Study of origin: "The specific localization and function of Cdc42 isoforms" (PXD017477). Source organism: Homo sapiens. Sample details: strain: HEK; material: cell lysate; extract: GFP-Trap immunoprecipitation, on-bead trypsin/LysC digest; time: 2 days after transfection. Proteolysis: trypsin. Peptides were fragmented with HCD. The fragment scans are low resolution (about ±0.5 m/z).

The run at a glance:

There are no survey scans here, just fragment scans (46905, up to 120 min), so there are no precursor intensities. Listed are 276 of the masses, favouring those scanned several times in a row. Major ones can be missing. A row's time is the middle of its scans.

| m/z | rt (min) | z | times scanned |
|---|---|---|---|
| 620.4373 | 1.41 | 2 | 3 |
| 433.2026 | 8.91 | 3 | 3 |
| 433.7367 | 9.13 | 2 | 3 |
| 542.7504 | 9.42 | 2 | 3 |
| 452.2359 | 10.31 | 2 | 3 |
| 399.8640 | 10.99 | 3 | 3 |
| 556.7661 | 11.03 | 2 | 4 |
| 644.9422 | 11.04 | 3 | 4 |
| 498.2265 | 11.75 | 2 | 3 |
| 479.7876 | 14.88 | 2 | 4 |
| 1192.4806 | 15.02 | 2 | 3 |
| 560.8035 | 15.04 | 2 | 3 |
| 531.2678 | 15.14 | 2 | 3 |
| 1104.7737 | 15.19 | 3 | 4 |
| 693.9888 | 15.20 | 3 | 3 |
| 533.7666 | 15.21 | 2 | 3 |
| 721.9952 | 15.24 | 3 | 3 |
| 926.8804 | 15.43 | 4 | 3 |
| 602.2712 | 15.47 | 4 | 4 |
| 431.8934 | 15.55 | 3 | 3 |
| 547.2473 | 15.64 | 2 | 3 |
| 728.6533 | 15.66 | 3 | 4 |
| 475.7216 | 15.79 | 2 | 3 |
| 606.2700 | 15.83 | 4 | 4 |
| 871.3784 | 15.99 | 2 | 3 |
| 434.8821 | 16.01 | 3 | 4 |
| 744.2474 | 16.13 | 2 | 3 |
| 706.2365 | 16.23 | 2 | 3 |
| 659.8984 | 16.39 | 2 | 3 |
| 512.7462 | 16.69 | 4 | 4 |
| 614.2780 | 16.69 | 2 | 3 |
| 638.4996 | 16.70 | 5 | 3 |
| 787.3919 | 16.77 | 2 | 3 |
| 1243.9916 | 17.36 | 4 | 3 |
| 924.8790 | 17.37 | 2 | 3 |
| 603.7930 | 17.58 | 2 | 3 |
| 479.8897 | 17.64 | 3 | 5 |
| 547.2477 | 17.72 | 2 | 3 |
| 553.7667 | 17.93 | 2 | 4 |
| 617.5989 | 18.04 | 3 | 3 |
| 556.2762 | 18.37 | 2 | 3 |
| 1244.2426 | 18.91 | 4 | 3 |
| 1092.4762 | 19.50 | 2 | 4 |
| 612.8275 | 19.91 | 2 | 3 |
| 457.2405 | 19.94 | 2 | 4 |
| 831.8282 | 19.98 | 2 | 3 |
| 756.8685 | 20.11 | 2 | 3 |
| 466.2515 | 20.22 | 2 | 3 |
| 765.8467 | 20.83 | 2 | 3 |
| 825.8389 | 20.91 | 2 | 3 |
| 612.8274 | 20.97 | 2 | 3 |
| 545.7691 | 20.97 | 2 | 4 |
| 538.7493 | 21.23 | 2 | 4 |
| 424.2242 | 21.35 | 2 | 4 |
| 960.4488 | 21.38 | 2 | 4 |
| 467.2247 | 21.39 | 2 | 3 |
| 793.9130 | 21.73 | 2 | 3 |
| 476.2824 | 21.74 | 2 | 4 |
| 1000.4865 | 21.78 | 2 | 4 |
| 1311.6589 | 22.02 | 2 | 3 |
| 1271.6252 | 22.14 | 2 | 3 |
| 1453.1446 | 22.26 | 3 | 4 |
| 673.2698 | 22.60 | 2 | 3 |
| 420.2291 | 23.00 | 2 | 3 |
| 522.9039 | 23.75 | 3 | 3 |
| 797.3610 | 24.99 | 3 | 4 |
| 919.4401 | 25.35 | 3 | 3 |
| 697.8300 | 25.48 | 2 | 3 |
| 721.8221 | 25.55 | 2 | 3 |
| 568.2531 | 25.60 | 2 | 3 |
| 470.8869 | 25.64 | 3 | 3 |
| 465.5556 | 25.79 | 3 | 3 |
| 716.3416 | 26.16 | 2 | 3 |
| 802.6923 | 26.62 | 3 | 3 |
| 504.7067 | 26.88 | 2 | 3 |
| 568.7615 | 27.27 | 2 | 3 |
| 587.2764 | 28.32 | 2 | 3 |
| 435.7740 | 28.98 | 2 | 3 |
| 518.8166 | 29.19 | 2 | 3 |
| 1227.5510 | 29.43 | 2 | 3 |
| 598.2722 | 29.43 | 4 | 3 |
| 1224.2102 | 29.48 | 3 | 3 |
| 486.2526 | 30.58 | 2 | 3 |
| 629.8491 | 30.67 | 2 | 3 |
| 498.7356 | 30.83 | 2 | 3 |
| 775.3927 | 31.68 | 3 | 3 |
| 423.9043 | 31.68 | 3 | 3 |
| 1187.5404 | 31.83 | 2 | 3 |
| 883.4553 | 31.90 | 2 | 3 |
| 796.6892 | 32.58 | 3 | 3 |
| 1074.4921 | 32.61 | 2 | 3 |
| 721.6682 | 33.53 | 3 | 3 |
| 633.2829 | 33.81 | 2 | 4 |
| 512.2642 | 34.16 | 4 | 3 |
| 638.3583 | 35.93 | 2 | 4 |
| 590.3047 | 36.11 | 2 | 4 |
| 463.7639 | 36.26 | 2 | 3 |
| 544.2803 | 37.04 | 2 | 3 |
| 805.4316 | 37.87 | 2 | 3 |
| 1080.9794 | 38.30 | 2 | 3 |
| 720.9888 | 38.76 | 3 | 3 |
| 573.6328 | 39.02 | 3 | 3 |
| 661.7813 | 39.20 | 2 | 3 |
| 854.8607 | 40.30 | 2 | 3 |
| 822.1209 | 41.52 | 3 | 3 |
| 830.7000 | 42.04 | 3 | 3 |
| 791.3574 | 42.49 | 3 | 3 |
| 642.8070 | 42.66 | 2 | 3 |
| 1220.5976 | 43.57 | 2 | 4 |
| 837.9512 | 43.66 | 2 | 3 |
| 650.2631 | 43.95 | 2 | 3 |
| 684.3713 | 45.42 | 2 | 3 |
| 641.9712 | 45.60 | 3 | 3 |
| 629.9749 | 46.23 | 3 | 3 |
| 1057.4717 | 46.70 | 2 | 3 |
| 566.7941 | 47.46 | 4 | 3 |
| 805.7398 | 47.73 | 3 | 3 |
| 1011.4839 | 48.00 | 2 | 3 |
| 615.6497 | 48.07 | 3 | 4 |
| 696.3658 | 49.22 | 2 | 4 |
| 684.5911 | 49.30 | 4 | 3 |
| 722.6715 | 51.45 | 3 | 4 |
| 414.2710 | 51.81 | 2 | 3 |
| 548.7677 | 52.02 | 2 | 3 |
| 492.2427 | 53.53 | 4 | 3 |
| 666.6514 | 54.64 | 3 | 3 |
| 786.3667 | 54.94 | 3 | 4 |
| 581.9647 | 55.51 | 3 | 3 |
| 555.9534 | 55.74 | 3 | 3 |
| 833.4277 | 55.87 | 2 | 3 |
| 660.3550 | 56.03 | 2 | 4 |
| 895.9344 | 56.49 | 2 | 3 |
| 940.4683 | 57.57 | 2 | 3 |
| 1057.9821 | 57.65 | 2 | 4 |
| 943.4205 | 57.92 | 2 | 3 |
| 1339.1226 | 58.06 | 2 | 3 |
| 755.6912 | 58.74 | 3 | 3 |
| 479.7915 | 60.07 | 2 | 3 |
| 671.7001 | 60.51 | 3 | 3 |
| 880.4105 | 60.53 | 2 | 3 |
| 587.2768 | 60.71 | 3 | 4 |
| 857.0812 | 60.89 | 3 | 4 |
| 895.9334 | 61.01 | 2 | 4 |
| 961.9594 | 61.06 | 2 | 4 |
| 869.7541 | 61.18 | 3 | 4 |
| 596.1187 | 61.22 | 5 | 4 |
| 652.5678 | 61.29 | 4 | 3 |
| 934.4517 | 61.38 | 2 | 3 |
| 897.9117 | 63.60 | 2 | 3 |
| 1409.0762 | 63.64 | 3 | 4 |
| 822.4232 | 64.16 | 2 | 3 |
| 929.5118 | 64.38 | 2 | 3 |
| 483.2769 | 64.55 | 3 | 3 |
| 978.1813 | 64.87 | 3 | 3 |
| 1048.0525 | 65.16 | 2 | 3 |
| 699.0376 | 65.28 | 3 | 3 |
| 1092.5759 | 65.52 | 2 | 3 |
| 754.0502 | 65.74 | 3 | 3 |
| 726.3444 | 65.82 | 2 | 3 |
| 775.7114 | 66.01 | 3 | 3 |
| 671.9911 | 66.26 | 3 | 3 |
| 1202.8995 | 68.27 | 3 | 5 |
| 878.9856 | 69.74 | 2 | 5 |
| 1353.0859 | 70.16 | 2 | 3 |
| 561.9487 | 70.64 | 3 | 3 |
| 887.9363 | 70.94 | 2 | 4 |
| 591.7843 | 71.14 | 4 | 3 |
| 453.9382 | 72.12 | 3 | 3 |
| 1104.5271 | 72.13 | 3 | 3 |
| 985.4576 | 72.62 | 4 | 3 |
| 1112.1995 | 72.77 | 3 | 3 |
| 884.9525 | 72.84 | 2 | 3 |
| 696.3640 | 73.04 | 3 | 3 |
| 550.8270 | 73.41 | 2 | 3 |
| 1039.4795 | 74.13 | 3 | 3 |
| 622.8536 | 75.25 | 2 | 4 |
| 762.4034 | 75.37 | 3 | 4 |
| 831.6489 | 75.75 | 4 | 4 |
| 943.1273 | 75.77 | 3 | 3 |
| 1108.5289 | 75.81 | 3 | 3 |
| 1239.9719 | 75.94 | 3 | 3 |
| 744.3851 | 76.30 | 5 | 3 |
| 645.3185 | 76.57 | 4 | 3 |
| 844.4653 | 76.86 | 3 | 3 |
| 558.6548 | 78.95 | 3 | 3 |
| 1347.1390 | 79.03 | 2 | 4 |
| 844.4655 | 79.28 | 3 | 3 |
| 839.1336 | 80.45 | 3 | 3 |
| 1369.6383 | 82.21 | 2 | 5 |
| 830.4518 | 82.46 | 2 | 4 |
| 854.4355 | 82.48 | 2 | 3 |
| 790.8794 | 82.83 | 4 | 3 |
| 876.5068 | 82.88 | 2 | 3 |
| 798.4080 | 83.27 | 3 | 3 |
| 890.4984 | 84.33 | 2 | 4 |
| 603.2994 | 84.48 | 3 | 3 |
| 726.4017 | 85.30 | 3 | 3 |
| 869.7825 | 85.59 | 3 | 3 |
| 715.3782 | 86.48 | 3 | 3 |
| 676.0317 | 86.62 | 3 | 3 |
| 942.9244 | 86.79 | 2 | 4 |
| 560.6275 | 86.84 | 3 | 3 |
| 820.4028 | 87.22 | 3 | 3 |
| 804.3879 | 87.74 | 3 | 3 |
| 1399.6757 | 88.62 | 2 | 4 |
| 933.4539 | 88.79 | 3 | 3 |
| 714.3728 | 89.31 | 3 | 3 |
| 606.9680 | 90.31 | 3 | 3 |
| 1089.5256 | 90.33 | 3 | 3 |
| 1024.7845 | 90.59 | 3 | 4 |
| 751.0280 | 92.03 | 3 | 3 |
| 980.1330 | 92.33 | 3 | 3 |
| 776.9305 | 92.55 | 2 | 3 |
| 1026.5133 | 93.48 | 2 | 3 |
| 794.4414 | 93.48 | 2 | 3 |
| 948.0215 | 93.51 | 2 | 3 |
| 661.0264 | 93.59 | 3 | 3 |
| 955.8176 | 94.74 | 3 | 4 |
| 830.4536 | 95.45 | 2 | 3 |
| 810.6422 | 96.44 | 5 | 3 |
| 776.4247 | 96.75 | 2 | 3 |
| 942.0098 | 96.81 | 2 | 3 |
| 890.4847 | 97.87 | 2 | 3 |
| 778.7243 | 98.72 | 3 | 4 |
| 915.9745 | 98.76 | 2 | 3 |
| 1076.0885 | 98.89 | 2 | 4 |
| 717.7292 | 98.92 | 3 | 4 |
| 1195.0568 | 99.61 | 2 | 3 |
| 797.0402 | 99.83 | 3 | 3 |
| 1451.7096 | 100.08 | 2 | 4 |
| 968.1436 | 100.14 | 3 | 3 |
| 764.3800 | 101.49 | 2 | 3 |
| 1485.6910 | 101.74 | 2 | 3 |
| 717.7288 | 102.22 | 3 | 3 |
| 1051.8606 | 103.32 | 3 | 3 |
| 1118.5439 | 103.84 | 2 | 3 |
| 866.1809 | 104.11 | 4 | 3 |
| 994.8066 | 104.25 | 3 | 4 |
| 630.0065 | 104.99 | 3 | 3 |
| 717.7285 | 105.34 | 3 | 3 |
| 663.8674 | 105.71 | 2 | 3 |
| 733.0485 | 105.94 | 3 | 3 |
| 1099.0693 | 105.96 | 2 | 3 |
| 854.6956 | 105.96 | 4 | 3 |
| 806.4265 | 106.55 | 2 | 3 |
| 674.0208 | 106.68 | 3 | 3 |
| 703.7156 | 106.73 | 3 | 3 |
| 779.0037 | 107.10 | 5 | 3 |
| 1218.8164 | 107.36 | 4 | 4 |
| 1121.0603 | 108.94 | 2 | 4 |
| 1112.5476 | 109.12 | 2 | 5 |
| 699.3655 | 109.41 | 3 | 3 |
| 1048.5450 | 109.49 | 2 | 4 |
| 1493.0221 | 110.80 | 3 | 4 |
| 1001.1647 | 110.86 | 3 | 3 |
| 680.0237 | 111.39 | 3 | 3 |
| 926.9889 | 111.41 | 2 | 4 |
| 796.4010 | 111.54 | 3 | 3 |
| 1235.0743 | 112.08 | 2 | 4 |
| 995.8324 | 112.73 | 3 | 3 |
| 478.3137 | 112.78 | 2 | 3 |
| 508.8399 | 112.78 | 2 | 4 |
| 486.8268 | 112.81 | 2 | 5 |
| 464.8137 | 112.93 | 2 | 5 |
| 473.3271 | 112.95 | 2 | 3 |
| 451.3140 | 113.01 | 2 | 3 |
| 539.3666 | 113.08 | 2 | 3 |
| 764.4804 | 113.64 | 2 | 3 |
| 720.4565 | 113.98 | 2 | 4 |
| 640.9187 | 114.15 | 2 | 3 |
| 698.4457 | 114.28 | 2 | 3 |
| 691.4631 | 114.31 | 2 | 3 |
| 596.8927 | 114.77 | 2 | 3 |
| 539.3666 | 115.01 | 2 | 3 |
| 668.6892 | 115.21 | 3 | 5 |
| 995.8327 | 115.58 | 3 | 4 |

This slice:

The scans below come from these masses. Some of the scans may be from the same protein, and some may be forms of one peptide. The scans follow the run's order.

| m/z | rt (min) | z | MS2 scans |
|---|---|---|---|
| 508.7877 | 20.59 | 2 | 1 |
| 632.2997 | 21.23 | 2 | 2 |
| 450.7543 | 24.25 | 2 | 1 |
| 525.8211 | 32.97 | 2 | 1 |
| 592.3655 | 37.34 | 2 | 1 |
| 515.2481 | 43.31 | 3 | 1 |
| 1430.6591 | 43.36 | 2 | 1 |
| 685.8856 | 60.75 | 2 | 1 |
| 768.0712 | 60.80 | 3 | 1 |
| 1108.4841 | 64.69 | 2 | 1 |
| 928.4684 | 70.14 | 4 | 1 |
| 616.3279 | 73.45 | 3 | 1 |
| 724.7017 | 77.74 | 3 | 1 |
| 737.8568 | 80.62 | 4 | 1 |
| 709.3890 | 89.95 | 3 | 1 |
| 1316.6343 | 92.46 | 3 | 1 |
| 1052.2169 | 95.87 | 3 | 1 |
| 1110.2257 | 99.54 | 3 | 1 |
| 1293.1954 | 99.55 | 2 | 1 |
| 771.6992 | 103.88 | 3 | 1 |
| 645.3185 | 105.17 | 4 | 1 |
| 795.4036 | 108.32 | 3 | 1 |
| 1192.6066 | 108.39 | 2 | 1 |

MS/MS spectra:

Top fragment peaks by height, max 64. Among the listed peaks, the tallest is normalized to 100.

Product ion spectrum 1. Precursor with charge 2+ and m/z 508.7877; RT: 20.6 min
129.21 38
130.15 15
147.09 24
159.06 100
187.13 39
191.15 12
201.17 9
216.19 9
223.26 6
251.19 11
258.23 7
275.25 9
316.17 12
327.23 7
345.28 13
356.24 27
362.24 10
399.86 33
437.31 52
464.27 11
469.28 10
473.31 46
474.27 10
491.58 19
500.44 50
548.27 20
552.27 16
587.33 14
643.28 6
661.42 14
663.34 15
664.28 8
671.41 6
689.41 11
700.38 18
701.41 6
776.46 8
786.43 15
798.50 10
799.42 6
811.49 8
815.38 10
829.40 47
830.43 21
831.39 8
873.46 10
Matches:
1) AFHIWSKK - 0.99
Source protein: Condensin-2 complex subunit D3 (NCAPD3, P42695)
Interpreted peaks: 129.21 = y1-H2O+ | 147.09 = y1+ | 159.06 = Imm-W | 191.15 = a2+ | 201.17 = b2-H2O+ | 258.23 = y2-NH3+ | 275.25 = y2+ | 345.28 = y3-NH3+ | 356.24 = b3+ | 362.24 = y3+ | 399.86 = y6++ | 469.28 = b4+ | 473.31 = y7++ | 548.27 = y4+ | 643.28 = y5-H2O+ | 661.42 = y5+ | 798.50 = y6+ | 799.42 = y6+ isotope

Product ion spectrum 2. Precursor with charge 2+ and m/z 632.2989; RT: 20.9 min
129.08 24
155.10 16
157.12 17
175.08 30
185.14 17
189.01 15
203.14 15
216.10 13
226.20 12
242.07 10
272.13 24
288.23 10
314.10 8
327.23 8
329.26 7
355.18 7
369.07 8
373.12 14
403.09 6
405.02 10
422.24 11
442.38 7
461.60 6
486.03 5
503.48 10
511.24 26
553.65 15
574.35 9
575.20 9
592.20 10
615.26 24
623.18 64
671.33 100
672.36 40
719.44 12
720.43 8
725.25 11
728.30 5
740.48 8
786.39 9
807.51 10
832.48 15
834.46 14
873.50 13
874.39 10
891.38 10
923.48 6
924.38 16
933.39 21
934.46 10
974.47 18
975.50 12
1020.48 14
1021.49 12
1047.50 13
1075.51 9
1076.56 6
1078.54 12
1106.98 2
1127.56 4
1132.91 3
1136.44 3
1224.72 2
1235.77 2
Matches:
1) STTTSDPPNICK - 0.90
Source protein: Protein PRRC2C (PRRC2C, Q9Y520)
Interpreted peaks: 129.08 = y1-H2O+ | 189.01 = b2+ | 272.13 = b3-H2O+ | 373.12 = b4-H2O+ | 574.35 = y5+ | 575.20 = b6-H2O+ | 623.18 = parent-H2O++ | 671.33 = y6+ | 672.36 = y6+ isotope | 786.39 = y7+ | 873.50 = y8+ | 874.39 = y8+ isotope | 974.47 = y9+ | 975.50 = y9+ isotope | 1075.51 = y10+ | 1076.56 = y10+ isotope

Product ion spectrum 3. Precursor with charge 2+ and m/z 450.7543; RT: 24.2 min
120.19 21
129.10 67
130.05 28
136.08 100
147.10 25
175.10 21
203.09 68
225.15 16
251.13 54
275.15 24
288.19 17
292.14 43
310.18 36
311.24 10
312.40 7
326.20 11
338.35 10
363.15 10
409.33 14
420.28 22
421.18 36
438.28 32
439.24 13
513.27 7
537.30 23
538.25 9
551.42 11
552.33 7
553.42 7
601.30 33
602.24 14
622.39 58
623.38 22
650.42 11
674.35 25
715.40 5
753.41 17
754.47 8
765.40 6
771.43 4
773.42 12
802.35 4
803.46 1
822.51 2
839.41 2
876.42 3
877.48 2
Matches:
1) FMALYKK - 0.99
Source protein: Replication factor C subunit 3 (RFC3, P40938)
Interpreted peaks: 129.10 = y1-H2O+ | 136.08 = Imm-Y | 147.10 = y1+ | 251.13 = a2+ | 275.15 = y2+ | 420.28 = y3-H2O+ | 438.28 = y3+ | 439.24 = y3+ isotope | 551.42 = y4+ | 622.39 = y5+ | 623.38 = y5+ isotope | 753.41 = y6+

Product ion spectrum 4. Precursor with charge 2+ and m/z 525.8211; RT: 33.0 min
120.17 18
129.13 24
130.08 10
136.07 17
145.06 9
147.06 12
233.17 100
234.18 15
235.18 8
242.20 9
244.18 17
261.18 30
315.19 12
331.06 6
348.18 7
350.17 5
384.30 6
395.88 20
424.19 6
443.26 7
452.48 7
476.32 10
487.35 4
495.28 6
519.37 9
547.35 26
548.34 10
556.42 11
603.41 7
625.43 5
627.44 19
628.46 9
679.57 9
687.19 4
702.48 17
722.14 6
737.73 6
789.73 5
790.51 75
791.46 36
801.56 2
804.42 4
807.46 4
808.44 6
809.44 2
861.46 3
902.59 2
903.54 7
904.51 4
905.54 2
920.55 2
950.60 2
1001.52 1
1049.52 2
Matches:
1) FIYALKAPK - 0.99
Source protein: HEAT repeat-containing protein 1 (HEATR1, Q9H583)
Interpreted peaks: 129.13 = y1-H2O+ | 136.07 = Imm-Y | 147.06 = y1+ | 233.17 = a2+ | 244.18 = y2+ | 261.18 = b2+ | 315.19 = y3+ | 395.88 = y7++ | 424.19 = b3+ | 443.26 = y4+ | 452.48 = y8++ | 495.28 = b4+ | 556.42 = y5+ | 627.44 = y6+ | 628.46 = y6+ isotope | 790.51 = y7+ | 791.46 = y7+ isotope | 807.46 = b7+ | 903.54 = y8+ | 904.51 = b8+ | 905.54 = b8+ isotope

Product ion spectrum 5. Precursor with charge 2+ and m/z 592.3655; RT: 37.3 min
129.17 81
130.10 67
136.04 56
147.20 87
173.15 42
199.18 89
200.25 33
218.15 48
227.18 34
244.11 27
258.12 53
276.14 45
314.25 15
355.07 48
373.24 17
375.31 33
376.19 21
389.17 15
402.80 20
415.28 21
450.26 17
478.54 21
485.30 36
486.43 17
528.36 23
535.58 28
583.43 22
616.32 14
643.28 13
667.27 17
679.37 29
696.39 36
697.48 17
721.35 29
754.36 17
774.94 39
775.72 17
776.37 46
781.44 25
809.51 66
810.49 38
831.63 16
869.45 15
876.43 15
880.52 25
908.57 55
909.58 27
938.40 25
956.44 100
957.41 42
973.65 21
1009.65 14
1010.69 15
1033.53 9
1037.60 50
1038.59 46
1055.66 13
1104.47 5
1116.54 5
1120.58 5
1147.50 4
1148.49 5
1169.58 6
Matches:
1) ICRPLLIVEK - 0.90
Source protein: DNA-directed RNA polymerase II subunit RPB2 (POLR2B, P30876)
Interpreted peaks: 129.17 = y1-H2O+ | 147.20 = y1+ | 199.18 = b2-H2O+ | 276.14 = y2+ | 373.24 = b3+ | 375.31 = y3+ | 679.37 = b6-NH3+ | 696.39 = b6+ | 809.51 = b7+ | 810.49 = b7+ isotope | 908.57 = b8+ | 909.58 = b8+ isotope | 1009.65 = a9+ | 1037.60 = b9+

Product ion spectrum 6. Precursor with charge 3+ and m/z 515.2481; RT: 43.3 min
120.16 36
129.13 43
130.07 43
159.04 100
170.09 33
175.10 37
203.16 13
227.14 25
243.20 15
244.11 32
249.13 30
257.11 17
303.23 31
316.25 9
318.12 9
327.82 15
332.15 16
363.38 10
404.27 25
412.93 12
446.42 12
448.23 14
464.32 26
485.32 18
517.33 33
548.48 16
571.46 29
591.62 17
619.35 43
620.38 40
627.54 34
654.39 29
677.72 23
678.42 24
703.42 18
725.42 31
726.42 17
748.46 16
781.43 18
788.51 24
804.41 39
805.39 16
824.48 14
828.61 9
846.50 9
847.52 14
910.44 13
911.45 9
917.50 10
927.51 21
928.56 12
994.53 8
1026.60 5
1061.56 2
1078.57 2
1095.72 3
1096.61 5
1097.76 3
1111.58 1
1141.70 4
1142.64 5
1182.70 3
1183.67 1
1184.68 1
Matches:
1) WSEDVCVAHLTQR - 0.90
Source protein: Dedicator of cytokinesis protein 1 (DOCK1, Q14185)
Interpreted peaks: 159.04 = Imm-W | 175.10 = y1+ | 303.23 = y2+ | 327.82 = y5++ | 363.38 = y6++ | 404.27 = y3+ | 412.93 = y7++ | 464.32 = y8++ | 517.33 = y4+ | 571.46 = y10++ | 654.39 = y5+ | 725.42 = y6+ | 726.42 = y6+ isotope | 824.48 = y7+ | 910.44 = y8-NH3+ | 911.45 = y8-NH3+ isotope | 927.51 = y8+ | 928.56 = y8+ isotope | 1026.60 = y9+ | 1141.70 = y10+

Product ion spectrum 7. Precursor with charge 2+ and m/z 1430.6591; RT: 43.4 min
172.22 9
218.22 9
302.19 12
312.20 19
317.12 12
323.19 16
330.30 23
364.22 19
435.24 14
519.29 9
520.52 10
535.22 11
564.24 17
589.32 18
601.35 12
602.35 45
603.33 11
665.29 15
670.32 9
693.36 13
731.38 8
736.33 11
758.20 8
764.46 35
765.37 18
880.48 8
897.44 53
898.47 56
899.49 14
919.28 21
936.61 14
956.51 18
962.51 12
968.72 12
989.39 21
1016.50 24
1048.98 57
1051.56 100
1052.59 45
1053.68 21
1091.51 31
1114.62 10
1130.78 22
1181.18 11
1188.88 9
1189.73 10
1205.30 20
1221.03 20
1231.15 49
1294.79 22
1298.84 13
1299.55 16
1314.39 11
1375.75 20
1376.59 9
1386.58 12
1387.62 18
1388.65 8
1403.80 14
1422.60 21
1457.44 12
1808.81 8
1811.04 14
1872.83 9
Matches:
1) VTEAPCYPGAPSTEASGQTGPQEPTSARA - 0.90
Source protein: Alpha-taxilin (TXLNA, P40222)
Interpreted peaks: 302.19 = a3+ | 312.20 = b3-H2O+ | 317.12 = y3+ | 330.30 = b3+ | 601.35 = b6+ | 602.35 = y6+ | 603.33 = y6+ isotope | 731.38 = y7+ | 736.33 = a7+ | 764.46 = b7+ | 765.37 = b7+ isotope | 936.61 = y19++ | 956.51 = y9+ | 989.39 = b10+ | 1048.98 = y22++ | 1114.62 = y11+ | 1130.78 = y23++ | 1299.55 = y13+ | 1386.58 = y14+ | 1403.80 = b14+

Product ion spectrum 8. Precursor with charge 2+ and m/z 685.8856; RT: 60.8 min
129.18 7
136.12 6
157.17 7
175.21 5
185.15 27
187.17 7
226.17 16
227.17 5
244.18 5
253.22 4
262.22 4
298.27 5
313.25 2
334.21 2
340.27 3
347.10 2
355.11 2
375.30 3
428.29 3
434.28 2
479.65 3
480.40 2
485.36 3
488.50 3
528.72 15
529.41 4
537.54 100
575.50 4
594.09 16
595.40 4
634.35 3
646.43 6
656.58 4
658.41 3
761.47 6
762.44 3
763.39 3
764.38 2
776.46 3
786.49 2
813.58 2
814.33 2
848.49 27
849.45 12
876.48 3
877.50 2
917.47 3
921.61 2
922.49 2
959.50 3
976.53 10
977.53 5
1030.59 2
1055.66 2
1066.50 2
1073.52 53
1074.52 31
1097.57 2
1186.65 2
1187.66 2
Matches:
1) LALPQSDASLLSR - 0.99
Source protein: HEAT repeat-containing protein 1 (HEATR1, Q9H583)
Interpreted peaks: 175.21 = y1+ | 185.15 = b2+ | 244.18 = y2-H2O+ | 262.22 = y2+ | 298.27 = b3+ | 375.30 = y3+ | 488.50 = y4+ | 528.72 = y10-H2O++ or y10-NH3++ | 537.54 = y10++ | 575.50 = y5+ | 594.09 = y11++ | 646.43 = y6+ | 761.47 = y7+ | 762.44 = y7+ isotope | 848.49 = y8+ | 849.45 = y8+ isotope | 959.50 = y9-NH3+ | 976.53 = y9+ | 977.53 = y9+ isotope | 1055.66 = y10-H2O+ | 1073.52 = y10+ | 1074.52 = y10+ isotope | 1186.65 = y11+ | 1187.66 = y11+ isotope

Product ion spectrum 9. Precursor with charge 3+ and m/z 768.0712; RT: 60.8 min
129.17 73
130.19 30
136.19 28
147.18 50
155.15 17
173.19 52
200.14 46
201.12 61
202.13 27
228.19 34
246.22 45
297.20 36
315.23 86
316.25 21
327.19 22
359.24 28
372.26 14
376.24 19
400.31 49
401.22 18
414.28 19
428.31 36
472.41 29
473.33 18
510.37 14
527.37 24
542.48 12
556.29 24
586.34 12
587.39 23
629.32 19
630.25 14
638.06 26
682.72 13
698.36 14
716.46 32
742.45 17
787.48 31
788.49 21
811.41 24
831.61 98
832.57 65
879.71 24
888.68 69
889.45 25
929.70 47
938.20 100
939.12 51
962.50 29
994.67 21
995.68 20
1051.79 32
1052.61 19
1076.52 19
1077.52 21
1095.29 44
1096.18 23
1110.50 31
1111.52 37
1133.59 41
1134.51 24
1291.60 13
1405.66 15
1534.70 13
Matches:
1) LSNIVLKENGTGNMDEDLLVK - 0.99
Source protein: Condensin-2 complex subunit D3 (NCAPD3, P42695)
Interpreted peaks: 129.17 = y1-H2O+ | 147.18 = y1+ | 173.19 = a2+ | 201.12 = b2+ | 228.19 = y2-H2O+ | 246.22 = y2+ | 297.20 = b3-H2O+ | 315.23 = b3+ | 359.24 = y3+ | 400.31 = a4+ | 428.31 = b4+ | 472.41 = y4+ | 510.37 = b5-NH3+ | 527.37 = b5+ | 587.39 = y5+ | 698.36 = y6-H2O+ | 716.46 = y6+ | 831.61 = y7+ | 832.57 = y7+ isotope | 879.71 = y16-H2O++ or b8-H2O+ | 888.68 = y16++ | 938.20 = y17++ | 962.50 = y8+ | 994.67 = y18++ | 1051.79 = y19++ | 1076.52 = y9+ | 1095.29 = y20++ | 1133.59 = y10+ | 1134.51 = y10+ isotope | 1291.60 = y12+ | 1405.66 = y13+ | 1534.70 = y14+

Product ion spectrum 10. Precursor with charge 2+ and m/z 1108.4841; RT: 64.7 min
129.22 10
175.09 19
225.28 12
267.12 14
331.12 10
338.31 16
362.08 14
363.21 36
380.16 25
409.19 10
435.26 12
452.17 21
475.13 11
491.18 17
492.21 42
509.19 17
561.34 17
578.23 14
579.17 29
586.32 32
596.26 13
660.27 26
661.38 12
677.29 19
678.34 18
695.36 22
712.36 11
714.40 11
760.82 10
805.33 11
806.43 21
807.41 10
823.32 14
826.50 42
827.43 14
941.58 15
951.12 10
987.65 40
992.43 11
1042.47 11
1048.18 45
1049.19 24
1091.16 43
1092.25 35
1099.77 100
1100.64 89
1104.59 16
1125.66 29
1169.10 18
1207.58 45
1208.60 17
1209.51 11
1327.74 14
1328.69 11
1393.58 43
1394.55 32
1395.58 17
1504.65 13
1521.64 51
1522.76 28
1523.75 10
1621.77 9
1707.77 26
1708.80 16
Matches:
1) QNHESVQWCYDNFINYR - 0.90
Source protein: ATP-dependent RNA helicase DHX15 (DHX15, O43143)
Interpreted peaks: 175.09 = y1+ | 338.31 = y2+ | 362.08 = b3-H2O+ | 363.21 = b3-NH3+ | 380.16 = b3+ | 435.26 = y3-NH3+ | 452.17 = y3+ | 491.18 = b4-H2O+ | 492.21 = b4-NH3+ | 509.19 = b4+ | 578.23 = b5-H2O+ | 579.17 = b5-NH3+ | 596.26 = b5+ | 677.29 = b6-H2O+ | 695.36 = b6+ | 712.36 = y5+ | 805.33 = b7-H2O+ | 806.43 = b7-NH3+ | 807.41 = b7-NH3+ isotope | 823.32 = b7+ | 826.50 = y6+ | 827.43 = y6+ isotope | 941.58 = y7+ | 987.65 = y15++ | 992.43 = b8-NH3+ | 1099.77 = parent-H2O++ | 1104.59 = y8+ | 1207.58 = y9+ | 1208.60 = y9+ isotope | 1393.58 = y10+ | 1394.55 = y10+ isotope | 1504.65 = b12+ or y11-NH3+ | 1521.64 = y11+ | 1522.76 = y11+ isotope | 1707.77 = y13+ | 1708.80 = y13+ isotope

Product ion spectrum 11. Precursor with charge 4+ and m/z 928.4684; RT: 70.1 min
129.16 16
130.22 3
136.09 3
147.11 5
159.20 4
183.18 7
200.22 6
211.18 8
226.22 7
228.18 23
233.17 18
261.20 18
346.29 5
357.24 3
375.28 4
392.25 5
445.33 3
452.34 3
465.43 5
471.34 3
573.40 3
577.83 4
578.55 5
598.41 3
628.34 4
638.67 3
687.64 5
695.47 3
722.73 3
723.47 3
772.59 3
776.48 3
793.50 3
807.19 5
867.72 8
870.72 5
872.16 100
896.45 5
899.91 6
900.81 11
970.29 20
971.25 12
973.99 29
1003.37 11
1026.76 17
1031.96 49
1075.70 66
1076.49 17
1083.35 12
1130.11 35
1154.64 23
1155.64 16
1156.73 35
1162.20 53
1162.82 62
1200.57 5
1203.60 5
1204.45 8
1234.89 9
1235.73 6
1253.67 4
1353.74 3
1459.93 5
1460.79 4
Matches:
1) INPYMSSPCHIEMILTEKEQIVPKPEEEVAQK - 0.90
Source protein: Large ribosomal subunit protein uL22 (RPL17, P18621)
Interpreted peaks: 129.16 = y1-H2O+ | 136.09 = Imm-Y | 147.11 = y1+ | 200.22 = a2+ | 211.18 = b2-NH3+ | 228.18 = b2+ | 346.29 = y3+ | 445.33 = y4+ | 465.43 = y8++ | 471.34 = b4-NH3+ | 577.83 = y10++ | 793.50 = b7+ | 973.99 = y25+++ | 1031.96 = y27+++ | 1075.70 = y28+++ | 1154.64 = y10+ | 1155.64 = y10+ isotope | 1162.20 = y30+++ | 1234.89 = y21++ | 1253.67 = y11+ | 1459.93 = y25++

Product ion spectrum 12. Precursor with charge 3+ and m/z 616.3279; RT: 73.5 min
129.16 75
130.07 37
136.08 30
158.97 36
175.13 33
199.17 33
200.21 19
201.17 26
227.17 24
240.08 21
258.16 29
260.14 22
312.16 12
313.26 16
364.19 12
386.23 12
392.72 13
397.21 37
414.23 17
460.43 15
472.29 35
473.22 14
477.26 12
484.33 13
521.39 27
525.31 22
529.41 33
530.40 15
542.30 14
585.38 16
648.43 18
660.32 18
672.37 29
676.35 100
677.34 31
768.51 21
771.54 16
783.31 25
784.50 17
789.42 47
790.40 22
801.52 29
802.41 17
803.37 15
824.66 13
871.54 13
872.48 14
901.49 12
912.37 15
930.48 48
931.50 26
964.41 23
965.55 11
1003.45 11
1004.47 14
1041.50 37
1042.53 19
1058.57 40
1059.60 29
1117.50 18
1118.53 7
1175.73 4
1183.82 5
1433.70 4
Matches:
1) KALTDFIQEEFQHLK - 0.99
Source protein: Tafazzin (TAFAZZIN, Q16635)
Interpreted peaks: 129.16 = y1-H2O+ | 199.17 = y3++ | 260.14 = y2+ | 313.26 = b3+ | 386.23 = a4+ or b7-H2O++ | 397.21 = y3+ | 414.23 = b4+ | 525.31 = y4+ | 529.41 = b5+ | 530.40 = b5+ isotope | 660.32 = y10++ | 672.37 = y5+ | 676.35 = b6+ | 677.34 = b6+ isotope | 789.42 = b7+ | 790.40 = b7+ isotope | 801.52 = y6+ | 802.41 = y6+ isotope | 824.66 = y13++ | 930.48 = y7+ | 931.50 = y7+ isotope | 1058.57 = y8+ | 1059.60 = y8+ isotope | 1175.73 = b10+ | 1433.70 = y11+

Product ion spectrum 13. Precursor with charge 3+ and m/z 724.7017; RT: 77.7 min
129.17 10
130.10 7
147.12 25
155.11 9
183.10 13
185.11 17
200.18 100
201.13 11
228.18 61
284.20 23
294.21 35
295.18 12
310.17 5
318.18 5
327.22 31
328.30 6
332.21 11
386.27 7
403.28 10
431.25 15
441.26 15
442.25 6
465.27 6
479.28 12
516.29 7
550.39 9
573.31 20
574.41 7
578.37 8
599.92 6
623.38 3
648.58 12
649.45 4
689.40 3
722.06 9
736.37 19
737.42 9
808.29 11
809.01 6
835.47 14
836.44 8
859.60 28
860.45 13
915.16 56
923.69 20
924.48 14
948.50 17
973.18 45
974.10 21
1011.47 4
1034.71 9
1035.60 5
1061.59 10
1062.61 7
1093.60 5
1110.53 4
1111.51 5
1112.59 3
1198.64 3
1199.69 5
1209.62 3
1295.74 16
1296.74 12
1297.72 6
Matches:
1) NLVQCGDFPHLLVYGPSGAGK - 0.90
Source protein: Replication factor C subunit 3 (RFC3, P40938)
Interpreted peaks: 147.12 = y1+ | 200.18 = a2+ | 228.18 = b2+ | 310.17 = b3-NH3+ | 327.22 = b3+ | 332.21 = y4+ | 516.29 = y6+ | 573.31 = y7+ | 574.41 = y7+ isotope | 599.92 = y12++ | 648.58 = y13++ | 722.06 = y14++ | 736.37 = y8+ | 737.42 = y8+ isotope | 808.29 = y16++ | 835.47 = y9+ | 836.44 = y9+ isotope | 859.60 = y17++ | 923.69 = y18++ | 948.50 = y10+ | 973.18 = y19++ | 1061.59 = y11+ | 1062.61 = y11+ isotope | 1093.60 = b10-H2O+ | 1111.51 = b10+ | 1112.59 = b10+ isotope | 1198.64 = y12+ | 1295.74 = y13+ | 1296.74 = y13+ isotope

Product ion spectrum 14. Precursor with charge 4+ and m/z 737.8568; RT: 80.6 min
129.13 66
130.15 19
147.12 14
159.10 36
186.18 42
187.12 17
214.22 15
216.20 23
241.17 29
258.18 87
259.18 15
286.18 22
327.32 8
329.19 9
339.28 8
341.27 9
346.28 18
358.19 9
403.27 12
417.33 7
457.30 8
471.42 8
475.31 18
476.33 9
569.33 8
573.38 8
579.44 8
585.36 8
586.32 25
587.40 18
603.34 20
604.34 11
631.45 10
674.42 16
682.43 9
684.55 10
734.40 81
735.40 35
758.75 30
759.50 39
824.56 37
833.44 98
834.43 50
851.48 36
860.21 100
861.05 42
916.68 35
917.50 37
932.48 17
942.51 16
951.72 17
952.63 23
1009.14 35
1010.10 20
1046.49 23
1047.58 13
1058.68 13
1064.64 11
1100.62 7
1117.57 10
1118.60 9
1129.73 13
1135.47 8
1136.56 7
Matches:
1) SKPDKDLLMEEDDMALANVVMQEAQK - 0.99
Source protein: Condensin-2 complex subunit D3 (NCAPD3, P42695)
Interpreted peaks: 129.13 = y1-H2O+ | 147.12 = y1+ | 216.20 = b2+ | 258.18 = y2-NH3+ | 329.19 = y3-NH3+ | 346.28 = y3+ | 417.33 = y7++ | 457.30 = y4-H2O+ | 475.31 = y4+ | 579.44 = b10++ | 585.36 = y5-H2O+ | 586.32 = y5-NH3+ | 603.34 = y5+ | 734.40 = y6+ | 735.40 = y6+ isotope | 758.75 = b13++ | 824.56 = b14++ | 833.44 = y7+ | 834.43 = y7+ isotope | 860.21 = b15++ | 916.68 = b16++ | 932.48 = y8+ | 1009.14 = b18++ | 1046.49 = y9+ | 1047.58 = y9+ isotope | 1058.68 = b19++ | 1100.62 = y10-NH3+ | 1117.57 = y10+

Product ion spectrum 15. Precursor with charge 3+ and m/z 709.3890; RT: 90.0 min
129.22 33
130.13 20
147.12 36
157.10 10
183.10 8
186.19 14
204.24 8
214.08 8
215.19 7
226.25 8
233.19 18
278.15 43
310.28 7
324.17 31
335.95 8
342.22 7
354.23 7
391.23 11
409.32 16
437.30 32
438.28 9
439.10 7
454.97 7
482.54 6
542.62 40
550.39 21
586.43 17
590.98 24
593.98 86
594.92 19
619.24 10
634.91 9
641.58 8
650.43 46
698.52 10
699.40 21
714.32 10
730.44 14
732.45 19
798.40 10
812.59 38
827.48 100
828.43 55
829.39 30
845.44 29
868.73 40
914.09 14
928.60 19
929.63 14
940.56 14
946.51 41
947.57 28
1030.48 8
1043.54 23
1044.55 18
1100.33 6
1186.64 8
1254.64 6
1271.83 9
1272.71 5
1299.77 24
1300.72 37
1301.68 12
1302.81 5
Matches:
1) GRLYELLTHCIPPEIIMK - 0.90
Source protein: Replication factor C subunit 3 (RFC3, P40938)
Interpreted peaks: 147.12 = y1+ | 186.19 = a2+ | 214.08 = b2+ | 278.15 = y2+ | 391.23 = y3+ | 542.62 = b9++ | 590.98 = y10++ | 593.98 = b10++ | 619.24 = b5+ | 641.58 = y11++ or b11-H2O++ | 650.43 = b11++ | 714.32 = b6-H2O+ | 730.44 = y6+ | 732.45 = b6+ | 827.48 = y7+ | 828.43 = y7+ isotope | 845.44 = b7+ | 868.73 = b15++ | 928.60 = b8-H2O+ | 940.56 = y8+ | 946.51 = b8+ | 947.57 = b8+ isotope | 1043.54 = y9+ | 1044.55 = y9+ isotope | 1186.64 = b10+ | 1299.77 = b11+

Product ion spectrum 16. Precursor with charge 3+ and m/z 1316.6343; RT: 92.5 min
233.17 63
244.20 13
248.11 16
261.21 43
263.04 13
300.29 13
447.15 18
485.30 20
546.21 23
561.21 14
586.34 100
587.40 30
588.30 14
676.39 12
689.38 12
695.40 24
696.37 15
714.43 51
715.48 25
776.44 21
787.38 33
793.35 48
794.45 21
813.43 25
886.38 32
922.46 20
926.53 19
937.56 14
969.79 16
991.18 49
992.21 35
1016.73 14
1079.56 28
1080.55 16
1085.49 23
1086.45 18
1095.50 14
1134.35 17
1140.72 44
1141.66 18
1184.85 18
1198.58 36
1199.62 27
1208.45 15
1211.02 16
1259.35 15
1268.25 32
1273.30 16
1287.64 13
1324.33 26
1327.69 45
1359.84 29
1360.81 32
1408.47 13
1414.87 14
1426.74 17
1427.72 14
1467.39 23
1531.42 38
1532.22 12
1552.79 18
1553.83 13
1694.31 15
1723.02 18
Matches:
1) FIADGGPEVETIALQNNRENQAFSFLYEPNSQGYK selected as M+1 - 0.35
2) FIADGGPEVETIALQNNREN[Deamidated]QAFSFLYEPNSQGYK - 0.15
3) FIADGGPEVETIALQNN[Deamidated]RENQAFSFLYEPNSQGYK - 0.10
4) FIADGGPEVETIALQNNRENQ[Deamidated]AFSFLYEPNSQGYK - 0.10
Source protein: SURP and G-patch domain-containing protein 1 (SUGP1, Q8IWZ8), if the peptide is right
Interpreted peaks under the best match: 233.17 = a2+ | 248.11 = y4++ | 261.21 = b2+ | 447.15 = b4+ | 561.21 = b6+ | 696.37 = y6+ | 776.44 = y7-NH3+ | 787.38 = b8+ | 793.35 = y7+ | 794.45 = y7+ isotope | 886.38 = b9+ | 922.46 = y8+ | 1085.49 = y9+ | 1086.45 = y9+ isotope | 1184.85 = b22++ | 1198.58 = y10+ | 1199.62 = y10+ isotope | 1324.33 = y22++ | 1359.84 = y23++ | 1531.42 = y26++ | 1694.31 = y29++

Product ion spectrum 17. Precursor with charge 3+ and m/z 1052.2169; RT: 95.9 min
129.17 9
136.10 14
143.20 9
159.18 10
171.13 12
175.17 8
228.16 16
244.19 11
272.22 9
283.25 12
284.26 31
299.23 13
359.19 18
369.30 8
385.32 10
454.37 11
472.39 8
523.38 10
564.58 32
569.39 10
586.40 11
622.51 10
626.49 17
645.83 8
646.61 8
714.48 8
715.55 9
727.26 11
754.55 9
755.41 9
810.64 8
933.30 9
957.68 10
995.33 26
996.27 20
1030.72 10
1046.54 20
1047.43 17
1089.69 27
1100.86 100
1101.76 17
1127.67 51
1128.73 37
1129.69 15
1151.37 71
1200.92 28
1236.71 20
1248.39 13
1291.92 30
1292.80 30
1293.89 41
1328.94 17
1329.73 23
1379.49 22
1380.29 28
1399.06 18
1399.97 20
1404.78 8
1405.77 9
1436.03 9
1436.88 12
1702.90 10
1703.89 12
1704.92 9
Matches:
1) GLGMTLSYLFREPATINYPFEKGPLSPR - 0.99
Source protein: NADH dehydrogenase [ubiquinone] iron-sulfur protein 8, mitochondrial (NDUFS8, O00217)
Interpreted peaks: 136.10 = Imm-Y | 143.20 = a2+ | 171.13 = b2+ | 175.17 = y1+ | 228.16 = b3+ | 272.22 = y2+ | 359.19 = y3+ or b4+ | 454.37 = y4-H2O+ | 472.39 = y4+ | 564.58 = y10++ | 569.39 = y5+ | 626.49 = y6+ | 645.83 = y11++ | 754.55 = y7+ | 1030.72 = y9+ | 1046.54 = parent-H2O+++ | 1127.67 = y10+ | 1128.73 = y10+ isotope | 1248.39 = y21++ | 1291.92 = y22++ | 1293.89 = b23++ | 1399.06 = y24++ or b25++ | 1404.78 = y12+

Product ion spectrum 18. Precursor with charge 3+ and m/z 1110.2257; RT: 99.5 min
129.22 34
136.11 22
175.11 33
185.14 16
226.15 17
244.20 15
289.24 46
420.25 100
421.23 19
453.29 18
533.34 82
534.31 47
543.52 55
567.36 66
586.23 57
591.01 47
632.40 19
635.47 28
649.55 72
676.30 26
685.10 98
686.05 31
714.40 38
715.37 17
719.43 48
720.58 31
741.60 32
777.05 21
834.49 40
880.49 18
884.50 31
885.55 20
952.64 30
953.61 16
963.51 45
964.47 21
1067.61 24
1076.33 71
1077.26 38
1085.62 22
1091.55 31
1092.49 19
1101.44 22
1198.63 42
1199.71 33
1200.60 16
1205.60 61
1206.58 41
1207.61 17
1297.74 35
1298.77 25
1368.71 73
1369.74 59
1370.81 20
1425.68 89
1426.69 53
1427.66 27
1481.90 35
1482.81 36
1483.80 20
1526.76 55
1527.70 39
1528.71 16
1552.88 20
Matches:
1) FRELPAGINSIVAIASYTGYNQEDSVIMNR - 0.99
Source protein: DNA-directed RNA polymerase II subunit RPB2 (POLR2B, P30876)
Interpreted peaks: 136.11 = Imm-Y | 175.11 = y1+ | 289.24 = y2+ | 420.25 = y3+ | 421.23 = y3+ isotope | 533.34 = y4+ | 543.52 = b10++ | 632.40 = y5+ | 649.55 = b12++ | 685.10 = b13++ or y11++ | 714.40 = b6+ | 715.37 = b6+ isotope | 719.43 = y6+ | 741.60 = b14++ | 777.05 = b15++ | 834.49 = y7+ | 884.50 = b8+ | 885.55 = b8+ isotope | 952.64 = b18++ | 963.51 = y8+ | 964.47 = y8+ isotope | 1067.61 = b10-H2O+ | 1085.62 = b10+ | 1091.55 = y9+ | 1092.49 = y9+ isotope | 1198.63 = b11+ | 1199.71 = b11+ isotope | 1205.60 = y10+ | 1206.58 = y10+ isotope | 1297.74 = b12+ | 1298.77 = b12+ isotope | 1368.71 = y11+ | 1369.74 = y11+ isotope | 1425.68 = y12+ | 1426.69 = y12+ isotope | 1481.90 = b14+ | 1482.81 = b14+ isotope | 1526.76 = y13+ | 1527.70 = y13+ isotope | 1552.88 = b15+

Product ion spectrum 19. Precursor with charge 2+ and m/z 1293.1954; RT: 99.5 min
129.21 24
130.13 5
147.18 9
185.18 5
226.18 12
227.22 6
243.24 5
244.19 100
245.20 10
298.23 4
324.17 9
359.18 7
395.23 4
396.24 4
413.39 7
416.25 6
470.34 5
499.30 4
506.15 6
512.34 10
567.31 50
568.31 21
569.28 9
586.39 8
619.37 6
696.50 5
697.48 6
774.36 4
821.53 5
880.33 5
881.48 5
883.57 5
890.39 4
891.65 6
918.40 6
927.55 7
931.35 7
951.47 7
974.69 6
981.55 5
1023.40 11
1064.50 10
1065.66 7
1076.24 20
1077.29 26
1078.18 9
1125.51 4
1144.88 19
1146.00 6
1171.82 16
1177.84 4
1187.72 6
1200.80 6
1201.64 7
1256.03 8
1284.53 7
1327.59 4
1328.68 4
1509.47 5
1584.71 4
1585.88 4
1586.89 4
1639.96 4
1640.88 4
Relative to scan 8, this peptide measures about 1214.62 Da heavier. Recurring here: scan 8's b2+ and b3+. Shifted by that mass, divided by the ion's charge: scan 8's y10++ to 1144.88 (y21++ here).
Matches:
1) LALPQSDASLLSRDEVASLLFDPK - 0.99
Source protein: HEAT repeat-containing protein 1 (HEATR1, Q9H583)
Interpreted peaks: 129.21 = y1-H2O+ | 147.18 = y1+ | 185.18 = b2+ | 226.18 = y2-H2O+ | 244.19 = y2+ | 298.23 = b3+ | 359.18 = y3+ | 395.23 = b4+ | 619.37 = y5+ | 697.48 = a7+ | 883.57 = b9+ | 890.39 = y8+ | 1144.88 = y21++ | 1171.82 = b22++

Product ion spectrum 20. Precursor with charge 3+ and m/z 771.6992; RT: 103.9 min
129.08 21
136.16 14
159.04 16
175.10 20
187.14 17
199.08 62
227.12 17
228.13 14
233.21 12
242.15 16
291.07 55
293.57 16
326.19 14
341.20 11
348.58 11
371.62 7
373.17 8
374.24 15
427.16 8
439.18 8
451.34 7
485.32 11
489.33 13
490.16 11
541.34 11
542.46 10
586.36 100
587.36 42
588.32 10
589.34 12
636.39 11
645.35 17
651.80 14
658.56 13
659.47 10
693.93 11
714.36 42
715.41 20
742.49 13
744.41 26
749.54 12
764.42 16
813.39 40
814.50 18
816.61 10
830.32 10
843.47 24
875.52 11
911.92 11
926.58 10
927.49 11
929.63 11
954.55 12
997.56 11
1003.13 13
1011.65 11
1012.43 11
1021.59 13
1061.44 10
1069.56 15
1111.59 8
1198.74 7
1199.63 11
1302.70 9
Matches:
1) ACDLGWWPNADLTGCEPIPVR - 0.90
Source protein: Metabotropic glutamate receptor 1 (GRM1, Q13255)
Interpreted peaks: 159.04 = Imm-W | 175.10 = y1+ or b2+ | 291.07 = y5++ | 813.39 = y7+ | 814.50 = y7+ isotope | 927.49 = y16++ | 954.55 = y9-NH3+ | 1011.65 = b19-H2O++ | 1199.63 = y11+

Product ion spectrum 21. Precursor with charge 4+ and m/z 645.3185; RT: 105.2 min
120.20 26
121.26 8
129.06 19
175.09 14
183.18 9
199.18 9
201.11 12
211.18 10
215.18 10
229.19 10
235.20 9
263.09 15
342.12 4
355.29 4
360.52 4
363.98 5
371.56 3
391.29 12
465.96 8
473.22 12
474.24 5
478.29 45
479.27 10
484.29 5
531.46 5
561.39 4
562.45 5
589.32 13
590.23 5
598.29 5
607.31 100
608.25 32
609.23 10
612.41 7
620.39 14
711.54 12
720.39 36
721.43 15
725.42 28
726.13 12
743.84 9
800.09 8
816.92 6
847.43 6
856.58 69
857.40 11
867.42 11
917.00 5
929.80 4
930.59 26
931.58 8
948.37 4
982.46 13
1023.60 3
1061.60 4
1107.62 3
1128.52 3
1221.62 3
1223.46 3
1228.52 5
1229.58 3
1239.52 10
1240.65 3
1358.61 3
Matches:
1) LLKETEDGHESPLFDFIESCLR - 0.90
Source protein: Coatomer subunit gamma-2 (COPG2, Q9UBF2)
Interpreted peaks: 120.20 = Imm-F | 175.09 = y1+ | 199.18 = a2+ | 355.29 = b3+ | 391.29 = y3+ | 478.29 = y4+ | 479.27 = y4+ isotope | 484.29 = b4+ | 589.32 = y5-H2O+ | 607.31 = y5+ | 608.25 = y5+ isotope | 620.39 = b11++ or b16+++ | 720.39 = y6+ | 721.43 = y6+ isotope | 725.42 = b13++ | 856.58 = b15++ | 867.42 = y7+ | 929.80 = b16++ | 982.46 = y8+ | 1023.60 = b9+ | 1221.62 = b11-H2O+ | 1239.52 = b11+ | 1240.65 = b11+ isotope

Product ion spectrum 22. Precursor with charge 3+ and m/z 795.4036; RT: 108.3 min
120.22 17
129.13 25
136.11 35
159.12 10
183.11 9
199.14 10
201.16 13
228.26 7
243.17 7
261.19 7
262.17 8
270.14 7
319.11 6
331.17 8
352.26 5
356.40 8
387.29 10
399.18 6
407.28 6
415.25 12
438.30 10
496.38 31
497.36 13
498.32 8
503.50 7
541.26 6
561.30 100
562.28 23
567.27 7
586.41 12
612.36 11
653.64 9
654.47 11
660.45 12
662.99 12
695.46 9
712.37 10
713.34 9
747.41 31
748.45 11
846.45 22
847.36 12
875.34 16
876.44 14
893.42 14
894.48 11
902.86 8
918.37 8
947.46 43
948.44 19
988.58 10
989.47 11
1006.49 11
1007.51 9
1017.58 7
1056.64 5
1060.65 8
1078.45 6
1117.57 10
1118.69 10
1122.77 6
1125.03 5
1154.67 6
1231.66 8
Matches:
1) QMALNATYIFNGLTVSVPGMEK - 0.99
Source protein: Coatomer subunit gamma-2 (COPG2, Q9UBF2)
Interpreted peaks: 120.22 = Imm-F | 129.13 = y1-H2O+ | 136.11 = Imm-Y | 243.17 = b2-NH3+ | 331.17 = b3+ | 407.28 = y3+ | 541.26 = b5-NH3+ | 561.30 = y5+ | 562.28 = y5+ isotope | 612.36 = b6-NH3+ | 660.45 = y6+ | 662.99 = b12++ | 712.37 = b7-H2O+ | 747.41 = y7+ | 748.45 = y7+ isotope | 846.45 = y8+ | 847.36 = y8+ isotope | 875.34 = b8-H2O+ | 893.42 = b8+ | 947.46 = y9+ | 948.44 = y9+ isotope | 988.58 = b9-H2O+ | 989.47 = b19++ or b9-NH3+ | 1006.49 = b9+ | 1060.65 = y10+ | 1117.57 = y11+ | 1231.66 = y12+

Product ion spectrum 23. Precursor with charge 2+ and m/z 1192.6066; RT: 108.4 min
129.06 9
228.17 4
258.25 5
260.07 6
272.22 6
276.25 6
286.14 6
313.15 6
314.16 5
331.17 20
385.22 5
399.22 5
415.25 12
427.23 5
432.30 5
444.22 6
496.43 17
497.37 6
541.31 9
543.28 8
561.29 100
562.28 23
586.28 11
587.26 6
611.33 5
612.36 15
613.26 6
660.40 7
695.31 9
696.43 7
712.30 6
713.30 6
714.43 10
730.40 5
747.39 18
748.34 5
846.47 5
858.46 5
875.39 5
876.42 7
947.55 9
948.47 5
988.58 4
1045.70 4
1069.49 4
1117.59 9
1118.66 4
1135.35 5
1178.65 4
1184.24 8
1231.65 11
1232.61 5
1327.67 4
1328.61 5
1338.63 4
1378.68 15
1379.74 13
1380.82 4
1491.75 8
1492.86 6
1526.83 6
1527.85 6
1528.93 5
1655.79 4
The same neutral mass as scan 22, at another charge and at about the same time. Recurring here: scan 22's b3+, y5+, y6+, y7+, y8+, y9+, y11+ and y12+.
Matches:
1) QMALNATYIFNGLTVSVPGMEK - 0.99
Source protein: Coatomer subunit gamma-2 (COPG2, Q9UBF2)
Interpreted peaks: 129.06 = y1-H2O+ | 258.25 = y2-H2O+ | 260.07 = b2+ | 276.25 = y2+ | 313.15 = b3-H2O+ | 331.17 = b3+ | 427.23 = b4-NH3+ | 444.22 = b4+ | 541.31 = b5-NH3+ | 543.28 = y5-H2O+ | 561.29 = y5+ | 562.28 = y5+ isotope | 611.33 = b6-H2O+ | 612.36 = b6-NH3+ | 613.26 = b6-NH3+ isotope | 660.40 = y6+ | 712.30 = b7-H2O+ | 713.30 = b7-NH3+ | 747.39 = y7+ | 748.34 = y7+ isotope | 846.47 = y8+ | 875.39 = b8-H2O+ | 876.42 = b8-NH3+ | 947.55 = y9+ | 948.47 = y9+ isotope | 988.58 = b9-H2O+ | 1117.59 = y11+ | 1118.66 = y11+ isotope | 1231.65 = y12+ | 1232.61 = y12+ isotope | 1378.68 = y13+ | 1379.74 = y13+ isotope | 1491.75 = y14+ | 1492.86 = y14+ isotope

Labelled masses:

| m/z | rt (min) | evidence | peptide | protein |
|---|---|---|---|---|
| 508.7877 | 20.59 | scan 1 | AFHIWSKK | NCAPD3 |
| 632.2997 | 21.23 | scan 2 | STTTSDPPNICK | PRRC2C |
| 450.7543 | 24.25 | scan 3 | FMALYKK | RFC3 |
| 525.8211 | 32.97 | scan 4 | FIYALKAPK | HEATR1 |
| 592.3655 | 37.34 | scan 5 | ICRPLLIVEK | POLR2B |
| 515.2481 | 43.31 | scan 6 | WSEDVCVAHLTQR | DOCK1 |
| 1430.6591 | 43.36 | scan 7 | VTEAPCYPGAPSTEASGQTGPQEPTSARA | TXLNA |
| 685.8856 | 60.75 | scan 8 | LALPQSDASLLSR | HEATR1 |
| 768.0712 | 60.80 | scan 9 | LSNIVLKENGTGNMDEDLLVK | NCAPD3 |
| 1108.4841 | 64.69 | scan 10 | QNHESVQWCYDNFINYR | DHX15 |
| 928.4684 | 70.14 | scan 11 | INPYMSSPCHIEMILTEKEQIVPKPEEEVAQK | RPL17 |
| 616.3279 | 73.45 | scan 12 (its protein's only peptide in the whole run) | KALTDFIQEEFQHLK | TAFAZZIN (rests on one peptide) |
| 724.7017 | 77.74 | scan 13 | NLVQCGDFPHLLVYGPSGAGK | RFC3 |
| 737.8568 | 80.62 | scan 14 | SKPDKDLLMEEDDMALANVVMQEAQK | NCAPD3 |
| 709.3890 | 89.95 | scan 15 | GRLYELLTHCIPPEIIMK | RFC3 |
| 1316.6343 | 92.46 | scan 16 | FIADGGPEVETIALQNNRENQAFSFLYEPNSQGYK selected as M+1 (only a guess) | SUGP1, if the peptide is right |
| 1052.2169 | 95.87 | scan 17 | GLGMTLSYLFREPATINYPFEKGPLSPR | NDUFS8 |
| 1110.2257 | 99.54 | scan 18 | FRELPAGINSIVAIASYTGYNQEDSVIMNR | POLR2B |
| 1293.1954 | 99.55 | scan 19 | LALPQSDASLLSRDEVASLLFDPK | HEATR1 |
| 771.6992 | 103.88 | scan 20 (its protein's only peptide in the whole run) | ACDLGWWPNADLTGCEPIPVR | GRM1 (rests on one peptide) |
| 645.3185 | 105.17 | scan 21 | LLKETEDGHESPLFDFIESCLR | COPG2 |
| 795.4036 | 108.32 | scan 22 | QMALNATYIFNGLTVSVPGMEK | COPG2 |
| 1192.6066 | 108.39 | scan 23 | QMALNATYIFNGLTVSVPGMEK | COPG2 |

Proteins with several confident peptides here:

- Scans 1, 9 and 14: 3 peptides of Condensin-2 complex subunit D3 (NCAPD3, P42695). These scans cover residues 688-695, 835-855 and 1161-1186 of its 1498 residues.
- Scans 3, 13 and 15: 3 peptides of Replication factor C subunit 3 (RFC3, P40938). These scans cover residues 28-48, 276-293 and 339-345 of its 356 residues.
- Scans 4, 8 and 19: 3 peptides of HEAT repeat-containing protein 1 (HEATR1, Q9H583). These scans cover residues 11-34 and 796-804 of its 2144 residues.
- Scans 5 and 18: 2 peptides of DNA-directed RNA polymerase II subunit RPB2 (POLR2B, P30876). These scans cover residues 621-630 and 769-798 of its 1174 residues.
- Scans 21, 22 and 23: 2 peptides of Coatomer subunit gamma-2 (COPG2, Q9UBF2). These scans cover residues 239-260 and 539-560 of its 871 residues.